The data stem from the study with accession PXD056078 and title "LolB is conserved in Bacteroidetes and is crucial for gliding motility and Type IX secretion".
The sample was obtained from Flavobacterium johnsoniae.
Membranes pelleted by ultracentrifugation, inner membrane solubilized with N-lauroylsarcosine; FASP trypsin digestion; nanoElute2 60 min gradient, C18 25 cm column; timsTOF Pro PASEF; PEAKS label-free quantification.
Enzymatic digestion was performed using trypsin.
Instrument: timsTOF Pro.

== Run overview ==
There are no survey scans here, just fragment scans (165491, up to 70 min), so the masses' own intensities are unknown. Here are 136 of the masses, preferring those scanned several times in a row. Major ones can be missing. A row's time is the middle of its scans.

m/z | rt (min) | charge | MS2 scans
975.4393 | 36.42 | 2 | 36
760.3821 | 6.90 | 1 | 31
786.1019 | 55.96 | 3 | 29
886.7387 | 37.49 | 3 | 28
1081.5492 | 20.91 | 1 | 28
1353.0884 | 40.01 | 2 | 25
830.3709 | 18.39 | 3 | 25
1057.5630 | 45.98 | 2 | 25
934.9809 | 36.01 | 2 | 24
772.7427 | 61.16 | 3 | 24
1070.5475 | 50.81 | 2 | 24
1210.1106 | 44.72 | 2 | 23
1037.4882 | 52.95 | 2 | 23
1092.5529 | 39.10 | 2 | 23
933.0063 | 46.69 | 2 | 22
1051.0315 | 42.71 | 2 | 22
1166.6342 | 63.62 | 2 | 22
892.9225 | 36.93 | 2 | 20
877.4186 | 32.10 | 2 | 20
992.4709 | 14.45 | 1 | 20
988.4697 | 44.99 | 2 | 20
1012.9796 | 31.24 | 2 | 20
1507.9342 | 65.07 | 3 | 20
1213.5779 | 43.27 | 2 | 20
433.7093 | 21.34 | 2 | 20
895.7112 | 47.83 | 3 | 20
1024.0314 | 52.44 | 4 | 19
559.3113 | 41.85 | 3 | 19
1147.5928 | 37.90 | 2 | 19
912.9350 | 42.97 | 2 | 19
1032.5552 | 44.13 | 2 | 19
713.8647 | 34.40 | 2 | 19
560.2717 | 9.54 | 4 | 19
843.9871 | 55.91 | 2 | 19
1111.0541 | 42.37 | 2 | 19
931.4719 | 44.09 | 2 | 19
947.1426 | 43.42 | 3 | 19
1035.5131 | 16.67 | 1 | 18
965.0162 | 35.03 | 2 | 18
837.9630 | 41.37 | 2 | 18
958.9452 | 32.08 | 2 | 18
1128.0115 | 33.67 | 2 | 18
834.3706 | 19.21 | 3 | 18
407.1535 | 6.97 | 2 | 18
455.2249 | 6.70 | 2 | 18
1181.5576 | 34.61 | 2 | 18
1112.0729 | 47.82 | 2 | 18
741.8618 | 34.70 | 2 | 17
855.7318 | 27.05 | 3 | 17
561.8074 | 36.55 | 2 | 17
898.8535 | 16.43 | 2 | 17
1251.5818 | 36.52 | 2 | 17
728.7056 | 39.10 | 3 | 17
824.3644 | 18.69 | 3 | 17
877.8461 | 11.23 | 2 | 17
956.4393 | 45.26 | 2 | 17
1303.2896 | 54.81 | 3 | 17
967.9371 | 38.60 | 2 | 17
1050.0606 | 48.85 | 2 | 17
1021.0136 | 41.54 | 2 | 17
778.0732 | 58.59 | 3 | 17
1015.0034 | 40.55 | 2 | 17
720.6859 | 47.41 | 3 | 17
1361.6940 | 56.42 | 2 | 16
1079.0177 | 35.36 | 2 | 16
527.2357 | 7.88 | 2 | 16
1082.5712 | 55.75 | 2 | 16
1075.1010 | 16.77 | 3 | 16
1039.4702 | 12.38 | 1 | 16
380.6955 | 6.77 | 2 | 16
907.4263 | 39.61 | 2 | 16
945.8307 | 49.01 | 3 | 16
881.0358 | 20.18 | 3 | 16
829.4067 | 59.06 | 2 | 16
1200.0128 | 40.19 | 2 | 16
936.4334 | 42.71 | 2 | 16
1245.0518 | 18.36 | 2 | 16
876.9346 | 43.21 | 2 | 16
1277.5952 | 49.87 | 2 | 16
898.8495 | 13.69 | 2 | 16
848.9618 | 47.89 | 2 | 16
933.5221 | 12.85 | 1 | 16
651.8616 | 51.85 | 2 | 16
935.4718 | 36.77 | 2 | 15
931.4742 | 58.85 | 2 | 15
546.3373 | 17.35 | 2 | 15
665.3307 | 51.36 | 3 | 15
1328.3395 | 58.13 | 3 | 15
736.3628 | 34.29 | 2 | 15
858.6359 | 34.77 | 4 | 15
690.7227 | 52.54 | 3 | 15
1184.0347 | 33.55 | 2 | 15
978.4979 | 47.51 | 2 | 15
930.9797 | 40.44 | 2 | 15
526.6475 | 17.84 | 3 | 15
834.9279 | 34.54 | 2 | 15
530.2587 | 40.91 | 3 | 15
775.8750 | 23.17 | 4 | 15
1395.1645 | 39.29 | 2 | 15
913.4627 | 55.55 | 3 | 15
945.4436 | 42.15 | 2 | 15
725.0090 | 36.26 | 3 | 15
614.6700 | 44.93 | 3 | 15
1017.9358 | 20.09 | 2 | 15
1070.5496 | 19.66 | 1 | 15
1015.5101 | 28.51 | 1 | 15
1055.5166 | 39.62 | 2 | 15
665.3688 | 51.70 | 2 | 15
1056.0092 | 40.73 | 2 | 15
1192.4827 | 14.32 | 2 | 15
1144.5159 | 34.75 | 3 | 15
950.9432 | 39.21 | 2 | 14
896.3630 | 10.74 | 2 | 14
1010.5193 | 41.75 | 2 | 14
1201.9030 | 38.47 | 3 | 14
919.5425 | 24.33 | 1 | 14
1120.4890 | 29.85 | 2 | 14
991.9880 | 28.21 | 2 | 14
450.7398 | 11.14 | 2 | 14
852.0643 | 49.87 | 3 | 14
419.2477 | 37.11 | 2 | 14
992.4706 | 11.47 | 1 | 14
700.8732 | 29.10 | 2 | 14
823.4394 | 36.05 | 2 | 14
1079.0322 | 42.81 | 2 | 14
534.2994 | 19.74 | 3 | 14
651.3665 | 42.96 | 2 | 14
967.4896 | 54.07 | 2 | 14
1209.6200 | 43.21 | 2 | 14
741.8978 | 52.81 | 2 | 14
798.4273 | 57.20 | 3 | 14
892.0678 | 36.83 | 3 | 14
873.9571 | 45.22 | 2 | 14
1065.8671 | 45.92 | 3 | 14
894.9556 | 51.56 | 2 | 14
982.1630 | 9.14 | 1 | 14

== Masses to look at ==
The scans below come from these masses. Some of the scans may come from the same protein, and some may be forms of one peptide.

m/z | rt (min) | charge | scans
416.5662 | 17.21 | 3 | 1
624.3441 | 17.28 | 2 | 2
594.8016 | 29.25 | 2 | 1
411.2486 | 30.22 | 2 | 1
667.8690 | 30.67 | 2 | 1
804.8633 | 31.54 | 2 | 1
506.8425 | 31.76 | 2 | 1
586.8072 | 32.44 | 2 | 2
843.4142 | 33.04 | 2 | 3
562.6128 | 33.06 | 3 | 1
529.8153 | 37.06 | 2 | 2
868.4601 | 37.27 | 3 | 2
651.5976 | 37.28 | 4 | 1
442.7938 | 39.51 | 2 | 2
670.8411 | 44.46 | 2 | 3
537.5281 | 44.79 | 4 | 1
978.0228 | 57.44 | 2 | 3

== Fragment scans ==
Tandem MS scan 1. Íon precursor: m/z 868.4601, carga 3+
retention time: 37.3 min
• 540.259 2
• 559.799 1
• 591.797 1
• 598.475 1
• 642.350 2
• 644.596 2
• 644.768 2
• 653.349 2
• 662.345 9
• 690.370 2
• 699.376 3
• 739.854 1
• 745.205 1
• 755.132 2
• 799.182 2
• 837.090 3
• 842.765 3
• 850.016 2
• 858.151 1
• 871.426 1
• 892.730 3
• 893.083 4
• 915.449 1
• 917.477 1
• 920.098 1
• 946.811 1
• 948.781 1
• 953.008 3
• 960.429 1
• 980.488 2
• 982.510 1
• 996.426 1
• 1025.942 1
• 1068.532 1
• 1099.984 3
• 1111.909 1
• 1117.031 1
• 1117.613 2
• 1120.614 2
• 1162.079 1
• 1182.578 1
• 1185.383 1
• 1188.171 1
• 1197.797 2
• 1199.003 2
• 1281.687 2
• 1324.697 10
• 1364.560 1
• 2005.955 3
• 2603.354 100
Annotated peaks: 653.349 [y12-H2O++] | 662.345 [y12++] | 699.376 [y6] | 915.449 [y8] | 917.477 [y16++] | 953.008 [b17++] | 1117.613 [b10] | 2603.354 [prec]
Candidate: EGNSILRPIHYPPITSEPENAIR [possible]
Protein: 2OG-Fe(II) oxygenase (Fjoh_2839, A5FG14), if the peptide is right

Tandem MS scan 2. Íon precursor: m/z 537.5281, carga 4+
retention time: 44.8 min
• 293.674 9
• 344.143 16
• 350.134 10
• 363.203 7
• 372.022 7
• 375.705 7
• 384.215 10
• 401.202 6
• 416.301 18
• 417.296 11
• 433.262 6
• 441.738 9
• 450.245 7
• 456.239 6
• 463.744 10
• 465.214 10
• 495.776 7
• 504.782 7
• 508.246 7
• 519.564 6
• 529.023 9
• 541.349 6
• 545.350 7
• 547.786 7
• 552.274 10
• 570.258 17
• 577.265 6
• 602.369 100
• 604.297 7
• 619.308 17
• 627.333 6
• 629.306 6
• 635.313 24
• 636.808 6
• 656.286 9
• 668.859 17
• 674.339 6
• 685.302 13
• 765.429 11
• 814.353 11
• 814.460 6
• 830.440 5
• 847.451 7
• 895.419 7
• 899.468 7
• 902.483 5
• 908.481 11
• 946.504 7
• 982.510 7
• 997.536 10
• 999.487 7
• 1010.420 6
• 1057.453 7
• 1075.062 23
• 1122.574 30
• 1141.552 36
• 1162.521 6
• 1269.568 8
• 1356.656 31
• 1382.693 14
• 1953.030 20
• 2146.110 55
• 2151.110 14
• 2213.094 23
Annotated peaks: 350.134 [internal-YGE] | 416.301 [y3] | 463.744 [b8++] | 495.776 [y8-NH3++] | 545.350 [y4] | 570.258 [b5] | 602.369 [y5] | 635.313 [b11++] | 685.302 [b6] | 765.429 [y6] | 908.481 [b8-H2O] | 1122.574 [y9] | 1382.693 [b12] | 1953.030 [y16]
Candidate: GHFLDDKLVDELYGEIRK [probable]
Protein: 2OG-Fe(II) oxygenase (Fjoh_2839, A5FG14)

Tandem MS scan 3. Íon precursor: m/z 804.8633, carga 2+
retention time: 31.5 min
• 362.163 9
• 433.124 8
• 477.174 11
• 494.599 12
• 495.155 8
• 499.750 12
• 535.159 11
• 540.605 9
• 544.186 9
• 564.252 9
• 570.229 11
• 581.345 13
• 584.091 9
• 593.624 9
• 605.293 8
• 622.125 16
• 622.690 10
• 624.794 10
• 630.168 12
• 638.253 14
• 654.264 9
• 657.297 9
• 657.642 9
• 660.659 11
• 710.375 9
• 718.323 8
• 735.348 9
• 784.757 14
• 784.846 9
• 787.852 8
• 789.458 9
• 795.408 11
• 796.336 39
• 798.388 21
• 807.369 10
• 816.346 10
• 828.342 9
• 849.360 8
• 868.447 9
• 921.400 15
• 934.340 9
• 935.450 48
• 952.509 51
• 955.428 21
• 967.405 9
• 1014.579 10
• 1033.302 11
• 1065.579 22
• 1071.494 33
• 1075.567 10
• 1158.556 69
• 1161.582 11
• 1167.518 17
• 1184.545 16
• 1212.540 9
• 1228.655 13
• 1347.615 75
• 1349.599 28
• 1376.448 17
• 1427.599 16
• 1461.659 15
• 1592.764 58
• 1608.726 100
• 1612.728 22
Annotated peaks: 654.264 [b5] | 710.375 [y6] | 868.447 [y8] | 1167.518 [y11-NH3] | 1184.545 [y11] | 1212.540 [b11] | 1347.615 [y12] | 1461.659 [y13] | 1608.726 [prec]
Candidate: FNYNDSASELASYK [confident]
Protein: Hypothetical lipoprotein (Fjoh_2753, A5FG88)

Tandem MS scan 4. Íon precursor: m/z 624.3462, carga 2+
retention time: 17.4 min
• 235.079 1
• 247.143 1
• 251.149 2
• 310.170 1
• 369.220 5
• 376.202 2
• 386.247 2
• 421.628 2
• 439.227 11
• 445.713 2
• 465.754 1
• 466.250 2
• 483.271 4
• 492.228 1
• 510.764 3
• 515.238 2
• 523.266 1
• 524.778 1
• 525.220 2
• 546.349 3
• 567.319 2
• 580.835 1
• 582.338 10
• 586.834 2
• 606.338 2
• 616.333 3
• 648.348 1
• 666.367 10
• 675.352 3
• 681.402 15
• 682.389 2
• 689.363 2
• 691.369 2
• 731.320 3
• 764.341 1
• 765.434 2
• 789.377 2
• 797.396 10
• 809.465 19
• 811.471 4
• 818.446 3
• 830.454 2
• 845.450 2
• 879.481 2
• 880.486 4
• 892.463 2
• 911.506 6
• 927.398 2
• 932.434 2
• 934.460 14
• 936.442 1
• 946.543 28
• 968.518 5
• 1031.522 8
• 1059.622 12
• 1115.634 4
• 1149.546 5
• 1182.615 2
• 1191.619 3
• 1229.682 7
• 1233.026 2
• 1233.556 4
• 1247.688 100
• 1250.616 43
Annotated peaks: 369.220 [y3] | 439.227 [b4] | 466.250 [y4-NH3] | 483.271 [y4] | 580.835 [y10++] | 582.338 [y5] | 648.348 [b6-H2O] | 666.367 [b6] | 681.402 [y6] | 765.434 [b7] | 809.465 [y7] | 879.481 [b8] | 946.543 [y8] | 1059.622 [y9] | 1247.688 [prec]
Candidate: STIHQVVNPPR [confident]
Protein: 2OG-Fe(II) oxygenase (Fjoh_2839, A5FG14)

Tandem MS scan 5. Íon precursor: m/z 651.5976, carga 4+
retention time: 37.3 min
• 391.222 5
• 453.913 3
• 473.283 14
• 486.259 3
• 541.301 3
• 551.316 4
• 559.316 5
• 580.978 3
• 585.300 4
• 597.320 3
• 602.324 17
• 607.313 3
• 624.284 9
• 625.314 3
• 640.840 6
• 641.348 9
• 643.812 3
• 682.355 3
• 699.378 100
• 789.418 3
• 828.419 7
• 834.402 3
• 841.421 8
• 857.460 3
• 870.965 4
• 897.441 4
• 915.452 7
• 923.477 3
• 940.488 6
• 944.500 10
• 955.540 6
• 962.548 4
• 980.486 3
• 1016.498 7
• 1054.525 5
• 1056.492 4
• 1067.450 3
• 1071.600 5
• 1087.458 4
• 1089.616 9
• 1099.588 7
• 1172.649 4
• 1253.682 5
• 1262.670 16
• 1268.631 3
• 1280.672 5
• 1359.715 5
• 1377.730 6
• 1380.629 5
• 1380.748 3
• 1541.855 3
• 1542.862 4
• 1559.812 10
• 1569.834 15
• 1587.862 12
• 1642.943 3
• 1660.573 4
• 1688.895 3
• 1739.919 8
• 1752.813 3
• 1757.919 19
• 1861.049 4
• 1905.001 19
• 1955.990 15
Annotated peaks: 473.283 [y4] | 585.300 [y5-NH3] | 602.324 [y5] | 625.314 [internal-PPITSE] | 640.840 [b11++] | 682.355 [y6-NH3] | 699.378 [y6] | 828.419 [y7] | 897.441 [y8-H2O] | 915.452 [y8] | 962.548 [b9-H2O] | 1016.498 [y9] | 1262.670 [b11-H2O] | 1280.672 [b11] | 1359.715 [b12-H2O] | 1377.730 [b12] | 1587.862 [b14] | 1688.895 [b15] | 1757.919 [b16-H2O]
Candidate: EGNSILRPIHYPPITSEPENAIR [probable]
Protein: 2OG-Fe(II) oxygenase (Fjoh_2839, A5FG14)

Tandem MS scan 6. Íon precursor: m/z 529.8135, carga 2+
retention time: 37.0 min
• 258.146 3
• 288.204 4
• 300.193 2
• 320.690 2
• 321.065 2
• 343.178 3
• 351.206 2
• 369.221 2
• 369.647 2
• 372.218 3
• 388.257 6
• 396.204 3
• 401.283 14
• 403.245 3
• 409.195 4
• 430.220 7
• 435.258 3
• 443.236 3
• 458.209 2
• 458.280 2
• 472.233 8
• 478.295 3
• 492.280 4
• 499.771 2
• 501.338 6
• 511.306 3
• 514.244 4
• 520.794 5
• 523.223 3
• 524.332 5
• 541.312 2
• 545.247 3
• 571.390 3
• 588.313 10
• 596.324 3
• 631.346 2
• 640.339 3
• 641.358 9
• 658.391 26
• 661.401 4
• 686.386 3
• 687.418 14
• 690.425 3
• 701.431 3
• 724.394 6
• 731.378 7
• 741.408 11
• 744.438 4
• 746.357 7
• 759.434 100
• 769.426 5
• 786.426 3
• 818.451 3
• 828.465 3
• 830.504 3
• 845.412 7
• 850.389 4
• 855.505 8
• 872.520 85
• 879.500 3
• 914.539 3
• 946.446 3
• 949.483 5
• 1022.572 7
Annotated peaks: 288.204 [y2] | 300.193 [b3] | 320.690 [y5-H2O++] | 401.283 [y3] | 640.339 [b6-H2O] | 641.358 [y5-NH3] | 658.391 [y5] | 759.434 [y6] | 855.505 [y7-NH3] | 872.520 [y7]
Candidate: SVLTQELLR [confident]
Protein: Uncharacterized protein (SAMN05444388_111126, A0A1M5TGS5)

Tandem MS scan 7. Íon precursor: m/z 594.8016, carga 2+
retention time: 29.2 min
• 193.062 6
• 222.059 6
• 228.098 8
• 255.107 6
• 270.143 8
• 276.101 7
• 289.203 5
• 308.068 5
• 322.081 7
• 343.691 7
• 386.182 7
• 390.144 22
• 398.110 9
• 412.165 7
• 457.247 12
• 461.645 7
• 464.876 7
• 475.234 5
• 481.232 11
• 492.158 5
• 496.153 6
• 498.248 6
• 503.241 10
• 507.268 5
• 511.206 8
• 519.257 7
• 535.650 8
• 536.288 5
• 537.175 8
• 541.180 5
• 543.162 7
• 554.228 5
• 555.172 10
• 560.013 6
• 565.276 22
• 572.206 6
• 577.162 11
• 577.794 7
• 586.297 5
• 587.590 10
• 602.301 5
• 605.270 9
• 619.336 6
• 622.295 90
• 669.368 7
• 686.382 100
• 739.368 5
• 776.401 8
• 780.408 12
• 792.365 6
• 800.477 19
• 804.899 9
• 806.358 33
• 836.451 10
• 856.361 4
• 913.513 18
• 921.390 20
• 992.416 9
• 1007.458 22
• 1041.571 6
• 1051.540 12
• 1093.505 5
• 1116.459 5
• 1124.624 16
Annotated peaks: 276.101 [b2] | 343.691 [y6++] | 390.144 [b3] | 586.297 [prec-NH3++] | 686.382 [y6] | 913.513 [y8] | 1041.571 [y9]
Candidate: M(+15.99)QNIPSVDLR [probable]
Protein: 2OG-Fe(II) oxygenase (Fjoh_2839, A5FG14)

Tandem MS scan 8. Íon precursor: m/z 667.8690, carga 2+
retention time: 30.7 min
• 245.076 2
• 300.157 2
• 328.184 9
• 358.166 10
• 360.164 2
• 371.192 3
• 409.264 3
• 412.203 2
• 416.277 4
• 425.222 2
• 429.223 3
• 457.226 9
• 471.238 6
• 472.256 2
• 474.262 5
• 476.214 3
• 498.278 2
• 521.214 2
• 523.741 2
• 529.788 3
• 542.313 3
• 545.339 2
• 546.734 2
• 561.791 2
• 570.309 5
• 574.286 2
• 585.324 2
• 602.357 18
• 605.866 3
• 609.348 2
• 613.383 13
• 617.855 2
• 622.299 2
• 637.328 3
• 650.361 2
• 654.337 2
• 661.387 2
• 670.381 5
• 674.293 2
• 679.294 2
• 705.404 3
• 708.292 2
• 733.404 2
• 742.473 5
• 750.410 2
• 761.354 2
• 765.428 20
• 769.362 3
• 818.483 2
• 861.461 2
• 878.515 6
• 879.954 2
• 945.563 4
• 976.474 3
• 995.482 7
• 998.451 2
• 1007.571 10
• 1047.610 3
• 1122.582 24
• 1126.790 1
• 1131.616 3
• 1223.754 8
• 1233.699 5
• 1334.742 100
Against scan 2, this peptide measures about 812.36 Da lighter. Shared peaks include scan 2's y4, y5, y6 and y9.
Annotated peaks: 300.157 [internal-GEI] | 328.184 [b3] | 457.226 [b4] | 542.313 [a5] | 545.339 [y4] | 561.791 [y9++] | 570.309 [b5] | 585.324 [y5-NH3] | 602.357 [y5] | 765.428 [y6] | 878.515 [y7] | 1007.571 [y8] | 1122.582 [y9]
Candidate: LVDELYGEIRK [confident]
Protein: 2OG-Fe(II) oxygenase (Fjoh_2839, A5FG14)

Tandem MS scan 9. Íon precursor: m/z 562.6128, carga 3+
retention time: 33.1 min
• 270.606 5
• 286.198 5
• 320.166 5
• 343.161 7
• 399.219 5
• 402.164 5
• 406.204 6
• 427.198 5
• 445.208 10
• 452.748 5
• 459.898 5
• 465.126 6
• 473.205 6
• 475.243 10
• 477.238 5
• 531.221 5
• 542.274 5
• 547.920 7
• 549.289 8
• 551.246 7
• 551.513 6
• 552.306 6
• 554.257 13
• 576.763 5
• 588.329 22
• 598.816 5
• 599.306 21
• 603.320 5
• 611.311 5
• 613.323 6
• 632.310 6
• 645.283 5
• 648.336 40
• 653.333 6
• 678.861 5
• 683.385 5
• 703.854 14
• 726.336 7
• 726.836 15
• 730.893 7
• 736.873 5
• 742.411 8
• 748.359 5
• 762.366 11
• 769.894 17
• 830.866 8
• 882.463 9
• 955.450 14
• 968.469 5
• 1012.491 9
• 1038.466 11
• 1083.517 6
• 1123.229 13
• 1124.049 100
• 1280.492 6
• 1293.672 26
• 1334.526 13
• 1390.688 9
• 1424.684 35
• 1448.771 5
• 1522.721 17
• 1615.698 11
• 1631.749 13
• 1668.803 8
Annotated peaks: 406.204 [y6++] | 473.205 [b4-NH3] | 648.336 [y5] | 703.854 [y12-H2O++] | 769.894 [y13++] | 1424.684 [y12]
Candidate: FNEVGKEAYQMLEK [probable]
Protein: 2OG-Fe(II) oxygenase (Fjoh_2839, A5FG14)

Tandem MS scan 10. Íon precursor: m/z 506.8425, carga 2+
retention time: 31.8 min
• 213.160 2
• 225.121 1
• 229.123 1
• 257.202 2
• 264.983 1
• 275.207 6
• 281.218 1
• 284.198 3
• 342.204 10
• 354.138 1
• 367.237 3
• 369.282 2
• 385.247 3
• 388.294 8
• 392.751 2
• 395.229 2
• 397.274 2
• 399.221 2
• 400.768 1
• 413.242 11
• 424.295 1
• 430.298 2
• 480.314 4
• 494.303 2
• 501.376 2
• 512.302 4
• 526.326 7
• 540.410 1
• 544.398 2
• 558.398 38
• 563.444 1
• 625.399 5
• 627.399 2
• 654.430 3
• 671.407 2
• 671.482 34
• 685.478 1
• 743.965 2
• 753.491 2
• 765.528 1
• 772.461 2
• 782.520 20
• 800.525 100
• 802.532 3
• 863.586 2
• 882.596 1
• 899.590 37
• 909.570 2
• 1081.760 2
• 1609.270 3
Annotated peaks: 213.160 [b2] | 275.207 [y2] | 284.198 [internal-LGL] | 342.204 [b3] | 388.294 [y3] | 399.221 [internal-VELG] | 400.768 [y7++] | 413.242 [internal-ELGL] | 494.303 [b5-H2O] | 501.376 [y4] | 512.302 [b5] | 558.398 [y5] | 625.399 [b6] | 671.482 [y6] | 782.520 [y7-H2O] | 800.525 [y7] | 899.590 [y8]
Candidate: LVELGLIKK [likely]; IVELGLLKK [unlikely]
I/L variants: identical fragment masses.
Protein: 2OG-Fe(II) oxygenase (Fjoh_2839, A5FG14)

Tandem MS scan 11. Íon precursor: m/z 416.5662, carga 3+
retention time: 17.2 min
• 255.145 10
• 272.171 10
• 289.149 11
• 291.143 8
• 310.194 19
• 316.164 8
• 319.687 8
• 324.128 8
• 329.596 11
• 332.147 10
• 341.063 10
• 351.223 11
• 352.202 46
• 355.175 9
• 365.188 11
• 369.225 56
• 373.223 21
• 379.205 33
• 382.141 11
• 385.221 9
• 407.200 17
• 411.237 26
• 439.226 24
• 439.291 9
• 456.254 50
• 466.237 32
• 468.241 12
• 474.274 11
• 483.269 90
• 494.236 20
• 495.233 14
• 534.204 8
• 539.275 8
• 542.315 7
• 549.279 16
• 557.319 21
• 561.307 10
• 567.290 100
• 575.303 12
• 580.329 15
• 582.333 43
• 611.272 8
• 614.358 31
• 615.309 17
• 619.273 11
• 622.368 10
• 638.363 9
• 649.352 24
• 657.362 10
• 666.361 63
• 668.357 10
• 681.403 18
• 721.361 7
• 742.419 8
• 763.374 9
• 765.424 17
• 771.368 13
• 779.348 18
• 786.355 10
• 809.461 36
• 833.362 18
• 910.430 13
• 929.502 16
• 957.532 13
The same neutral mass as scan 4, at another charge and at about the same time. Shared peaks include that scan's b4, b6, b7, y3, y4, y5, y6 and y7.
Annotated peaks: 255.145 [y2-NH3] | 272.171 [y2] | 352.202 [y3-NH3] | 369.225 [y3] | 379.205 [internal-IHQ] | 411.237 [a4] | 439.226 [b4] | 466.237 [y4-NH3] | 483.269 [y4] | 549.279 [b5-H2O] | 567.290 [b5] | 582.333 [y5] | 638.363 [a6] | 666.361 [b6] | 681.403 [y6] | 765.424 [b7] | 809.461 [y7] | 929.502 [y8-NH3]
Candidate: STIHQVVNPPR [confident]
Protein: 2OG-Fe(II) oxygenase (Fjoh_2839, A5FG14)

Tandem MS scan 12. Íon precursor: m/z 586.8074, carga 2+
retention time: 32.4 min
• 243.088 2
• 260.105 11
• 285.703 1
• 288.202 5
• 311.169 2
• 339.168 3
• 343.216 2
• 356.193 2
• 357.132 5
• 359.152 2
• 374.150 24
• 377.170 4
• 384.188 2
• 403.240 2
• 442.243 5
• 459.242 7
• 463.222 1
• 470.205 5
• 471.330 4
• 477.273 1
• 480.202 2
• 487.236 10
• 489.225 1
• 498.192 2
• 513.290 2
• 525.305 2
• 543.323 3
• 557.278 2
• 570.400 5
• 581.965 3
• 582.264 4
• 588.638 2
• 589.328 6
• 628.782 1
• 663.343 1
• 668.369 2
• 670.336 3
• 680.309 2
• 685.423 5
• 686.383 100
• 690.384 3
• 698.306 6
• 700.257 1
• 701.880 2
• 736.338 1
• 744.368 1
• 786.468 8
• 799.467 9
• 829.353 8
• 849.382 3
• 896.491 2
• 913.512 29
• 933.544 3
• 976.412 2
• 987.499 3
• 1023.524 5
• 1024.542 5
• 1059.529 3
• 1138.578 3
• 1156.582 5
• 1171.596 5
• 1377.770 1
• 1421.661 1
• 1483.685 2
Relative to scan 7, this peptide measures about 15.99 Da lighter. Shared peaks include scan 7's y6 and y8. Moved by the same mass: that scan's b2 to 260.105, b3 to 374.150.
Annotated peaks: 260.105 [b2] | 288.202 [y2] | 356.193 [internal-QNI] | 374.150 [b3] | 459.242 [a4] | 470.205 [b4-NH3] | 487.236 [b4] | 589.328 [y5] | 668.369 [y6-H2O] | 686.383 [y6] | 799.467 [y7] | 896.491 [y8-NH3] | 913.512 [y8] | 1024.542 [y9-NH3]
Candidate: MQNIPSVDLR [confident]
Protein: 2OG-Fe(II) oxygenase (Fjoh_2839, A5FG14)

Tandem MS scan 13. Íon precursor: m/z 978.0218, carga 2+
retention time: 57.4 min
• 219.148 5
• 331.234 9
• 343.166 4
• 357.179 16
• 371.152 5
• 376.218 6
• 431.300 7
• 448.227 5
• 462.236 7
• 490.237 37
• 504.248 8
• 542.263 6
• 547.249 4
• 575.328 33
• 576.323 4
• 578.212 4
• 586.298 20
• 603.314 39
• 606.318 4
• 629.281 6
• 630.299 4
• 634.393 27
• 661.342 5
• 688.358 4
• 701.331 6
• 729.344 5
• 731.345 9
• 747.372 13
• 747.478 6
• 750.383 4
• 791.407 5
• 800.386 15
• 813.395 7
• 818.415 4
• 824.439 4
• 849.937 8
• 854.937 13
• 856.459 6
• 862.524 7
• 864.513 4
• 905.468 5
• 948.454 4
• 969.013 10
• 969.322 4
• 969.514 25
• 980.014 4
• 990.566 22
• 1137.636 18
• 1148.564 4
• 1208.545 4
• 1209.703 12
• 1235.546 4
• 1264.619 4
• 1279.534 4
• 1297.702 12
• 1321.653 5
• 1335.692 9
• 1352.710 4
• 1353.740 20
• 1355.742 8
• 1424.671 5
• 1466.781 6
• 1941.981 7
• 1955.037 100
Annotated peaks: 219.148 [a2] | 331.234 [y3] | 357.179 [internal-NEI] | 462.236 [a4] | 490.237 [b4] | 504.248 [internal-FENI] | 586.298 [b5-NH3] | 603.314 [b5] | 634.393 [y6] | 729.344 [b7-H2O] | 747.372 [b7] | 747.478 [y7] | 800.386 [b8-H2O] | 818.415 [b8] | 854.937 [y16++] | 948.454 [b9-NH3] | 969.013 [prec-H2O++] | 969.514 [prec-NH3++] | 990.566 [y9] | 1137.636 [y10] | 1208.545 [b11] | 1321.653 [b12] | 1335.692 [y13-NH3] | 1352.710 [y13] | 1955.037 [prec]
Candidate: FVNEIGSAFENIGFVALK [confident]
Protein: 2OG-Fe(II) oxygenase (Fjoh_2839, A5FG14)

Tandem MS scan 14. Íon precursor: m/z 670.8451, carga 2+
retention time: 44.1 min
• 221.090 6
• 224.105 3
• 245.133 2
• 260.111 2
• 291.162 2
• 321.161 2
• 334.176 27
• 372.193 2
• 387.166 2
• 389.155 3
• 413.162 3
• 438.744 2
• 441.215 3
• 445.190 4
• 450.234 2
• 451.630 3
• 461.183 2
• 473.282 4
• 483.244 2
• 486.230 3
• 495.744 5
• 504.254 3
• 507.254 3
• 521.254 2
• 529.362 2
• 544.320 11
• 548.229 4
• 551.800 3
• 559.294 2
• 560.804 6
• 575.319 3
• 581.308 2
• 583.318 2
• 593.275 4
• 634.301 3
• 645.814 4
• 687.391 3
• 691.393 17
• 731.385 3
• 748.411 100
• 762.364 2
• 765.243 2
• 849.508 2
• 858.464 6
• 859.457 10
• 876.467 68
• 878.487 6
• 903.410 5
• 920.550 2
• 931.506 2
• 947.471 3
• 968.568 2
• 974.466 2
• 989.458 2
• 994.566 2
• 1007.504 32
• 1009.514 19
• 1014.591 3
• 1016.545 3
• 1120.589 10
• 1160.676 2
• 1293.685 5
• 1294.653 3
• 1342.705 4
Annotated peaks: 221.090 [b2] | 245.133 [internal-LM] | 334.176 [b3] | 438.744 [y8++] | 473.282 [y4] | 495.744 [y9-NH3++] | 504.254 [y9++] | 544.320 [y5] | 560.804 [y10++] | 593.275 [b5] | 691.393 [y6] | 731.385 [y7-NH3] | 748.411 [y7] | 859.457 [y8-NH3] | 876.467 [y8] | 1007.504 [y9] | 1120.589 [y10]
Candidate: GYLMQGFANLAR [confident]
Protein: CAAX prenyl protease 2/Lysostaphin resistance protein A-like domain-containing protein (SAMN05444388_102339, A0A1M5J0Y6)

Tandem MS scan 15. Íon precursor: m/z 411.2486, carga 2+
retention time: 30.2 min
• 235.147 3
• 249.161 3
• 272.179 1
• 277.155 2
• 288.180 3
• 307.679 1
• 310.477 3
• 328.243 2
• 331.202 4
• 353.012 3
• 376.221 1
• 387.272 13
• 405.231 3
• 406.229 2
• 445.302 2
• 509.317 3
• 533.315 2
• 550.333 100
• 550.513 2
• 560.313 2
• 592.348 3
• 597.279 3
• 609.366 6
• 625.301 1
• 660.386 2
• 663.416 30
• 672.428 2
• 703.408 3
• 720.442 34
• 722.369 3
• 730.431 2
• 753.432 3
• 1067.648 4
Annotated peaks: 249.161 [internal-IY-CO] | 277.155 [internal-IY] | 376.221 [internal-IYV] | 387.272 [y3] | 533.315 [y4-NH3] | 550.333 [y4] | 663.416 [y5] | 703.408 [y6-NH3] | 720.442 [y6]
Candidate: TGIYVLR [confident]
Protein: 2OG-Fe(II) oxygenase (Fjoh_2839, A5FG14)

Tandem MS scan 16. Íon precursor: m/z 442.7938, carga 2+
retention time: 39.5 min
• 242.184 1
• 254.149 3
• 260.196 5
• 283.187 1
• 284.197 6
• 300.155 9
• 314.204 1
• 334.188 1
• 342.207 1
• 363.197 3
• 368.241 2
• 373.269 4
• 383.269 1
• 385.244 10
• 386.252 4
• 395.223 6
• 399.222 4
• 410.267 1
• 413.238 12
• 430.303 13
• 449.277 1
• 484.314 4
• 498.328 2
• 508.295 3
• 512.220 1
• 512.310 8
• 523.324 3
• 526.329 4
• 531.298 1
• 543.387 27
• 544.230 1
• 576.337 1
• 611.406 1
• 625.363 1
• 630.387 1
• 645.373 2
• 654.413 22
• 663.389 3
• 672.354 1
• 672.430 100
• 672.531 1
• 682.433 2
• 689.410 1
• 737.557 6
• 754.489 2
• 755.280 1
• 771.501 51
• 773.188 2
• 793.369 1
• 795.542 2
Annotated peaks: 260.196 [y2] | 284.197 [internal-LGL] | 300.155 [internal-ELG] | 314.204 [a3] | 342.207 [b3] | 386.252 [y7++] | 399.222 [internal-VELG] | 413.238 [internal-ELGL] | 430.303 [y4] | 484.314 [a5] | 512.310 [b5] | 543.387 [y5] | 654.413 [y6-H2O] | 672.430 [y6] | 771.501 [y7]
Candidate: LVELGLIK [likely]; IVELGLLK [unlikely]
I/L variants: identical fragment masses.
Protein: 2OG-Fe(II) oxygenase (Fjoh_2839, A5FG14)

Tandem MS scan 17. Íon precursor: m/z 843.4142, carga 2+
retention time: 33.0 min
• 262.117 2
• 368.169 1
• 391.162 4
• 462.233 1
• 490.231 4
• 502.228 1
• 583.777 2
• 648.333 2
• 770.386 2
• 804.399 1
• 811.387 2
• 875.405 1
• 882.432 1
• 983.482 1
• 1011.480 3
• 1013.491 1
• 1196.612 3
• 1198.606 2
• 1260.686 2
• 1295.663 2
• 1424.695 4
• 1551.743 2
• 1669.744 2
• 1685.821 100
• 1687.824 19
Annotated peaks: 262.117 [b2] | 391.162 [b3] | 462.233 [a4] | 490.231 [b4] | 583.777 [b10++] | 648.333 [y5] | 804.399 [b7] | 811.387 [y6] | 882.432 [y7] | 1011.480 [y8] | 1196.612 [y10] | 1295.663 [y11] | 1424.695 [y12] | 1685.821 [prec]
Candidate: FNEVGKEAYQMLEK [confident]
Protein: 2OG-Fe(II) oxygenase (Fjoh_2839, A5FG14)

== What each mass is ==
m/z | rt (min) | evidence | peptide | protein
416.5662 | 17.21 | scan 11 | STIHQVVNPPR | 2OG-Fe(II) oxygenase (A5FG14)
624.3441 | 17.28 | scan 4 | STIHQVVNPPR | 2OG-Fe(II) oxygenase (A5FG14)
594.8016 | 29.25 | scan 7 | M(+15.99)QNIPSVDLR | 2OG-Fe(II) oxygenase (A5FG14)
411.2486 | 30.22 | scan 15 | TGIYVLR | 2OG-Fe(II) oxygenase (A5FG14)
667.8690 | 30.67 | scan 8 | LVDELYGEIRK | 2OG-Fe(II) oxygenase (A5FG14)
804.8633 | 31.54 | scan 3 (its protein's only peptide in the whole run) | FNYNDSASELASYK | Hypothetical lipoprotein (A5FG88) (rests on one peptide)
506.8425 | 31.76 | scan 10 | LVELGLIKK (I or L uncertain) | 2OG-Fe(II) oxygenase (A5FG14)
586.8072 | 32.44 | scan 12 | MQNIPSVDLR | 2OG-Fe(II) oxygenase (A5FG14)
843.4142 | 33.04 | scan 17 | FNEVGKEAYQMLEK | 2OG-Fe(II) oxygenase (A5FG14)
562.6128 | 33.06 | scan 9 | FNEVGKEAYQMLEK | 2OG-Fe(II) oxygenase (A5FG14)
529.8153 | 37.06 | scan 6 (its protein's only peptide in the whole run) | SVLTQELLR | Uncharacterized protein (A0A1M5TGS5) (rests on one peptide)
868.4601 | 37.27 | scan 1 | EGNSILRPIHYPPITSEPENAIR (uncertain) | 2OG-Fe(II) oxygenase (A5FG14), if the peptide is right
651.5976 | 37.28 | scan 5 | EGNSILRPIHYPPITSEPENAIR | 2OG-Fe(II) oxygenase (A5FG14)
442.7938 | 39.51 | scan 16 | LVELGLIK (I or L uncertain) | 2OG-Fe(II) oxygenase (A5FG14)
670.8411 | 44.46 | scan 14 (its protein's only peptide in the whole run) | GYLMQGFANLAR | CAAX prenyl protease 2/Lysostaphin resistance protein A-like domain-containing protein (A0A1M5J0Y6) (rests on one peptide)
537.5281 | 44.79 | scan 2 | GHFLDDKLVDELYGEIRK | 2OG-Fe(II) oxygenase (A5FG14)
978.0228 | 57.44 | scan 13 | FVNEIGSAFENIGFVALK | 2OG-Fe(II) oxygenase (A5FG14)

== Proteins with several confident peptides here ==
- Scans 2, 4, 5, 7, 8, 9, 10, 11, 12, 13, 15, 16 and 17: 10 peptides of 2OG-Fe(II) oxygenase (Fjoh_2839, A5FG14). These scans cover residues 1-10, 23-58, 129-149, 168-190, 248-258 and 308-316 of its 316 residues. Scan 1 may belong here too.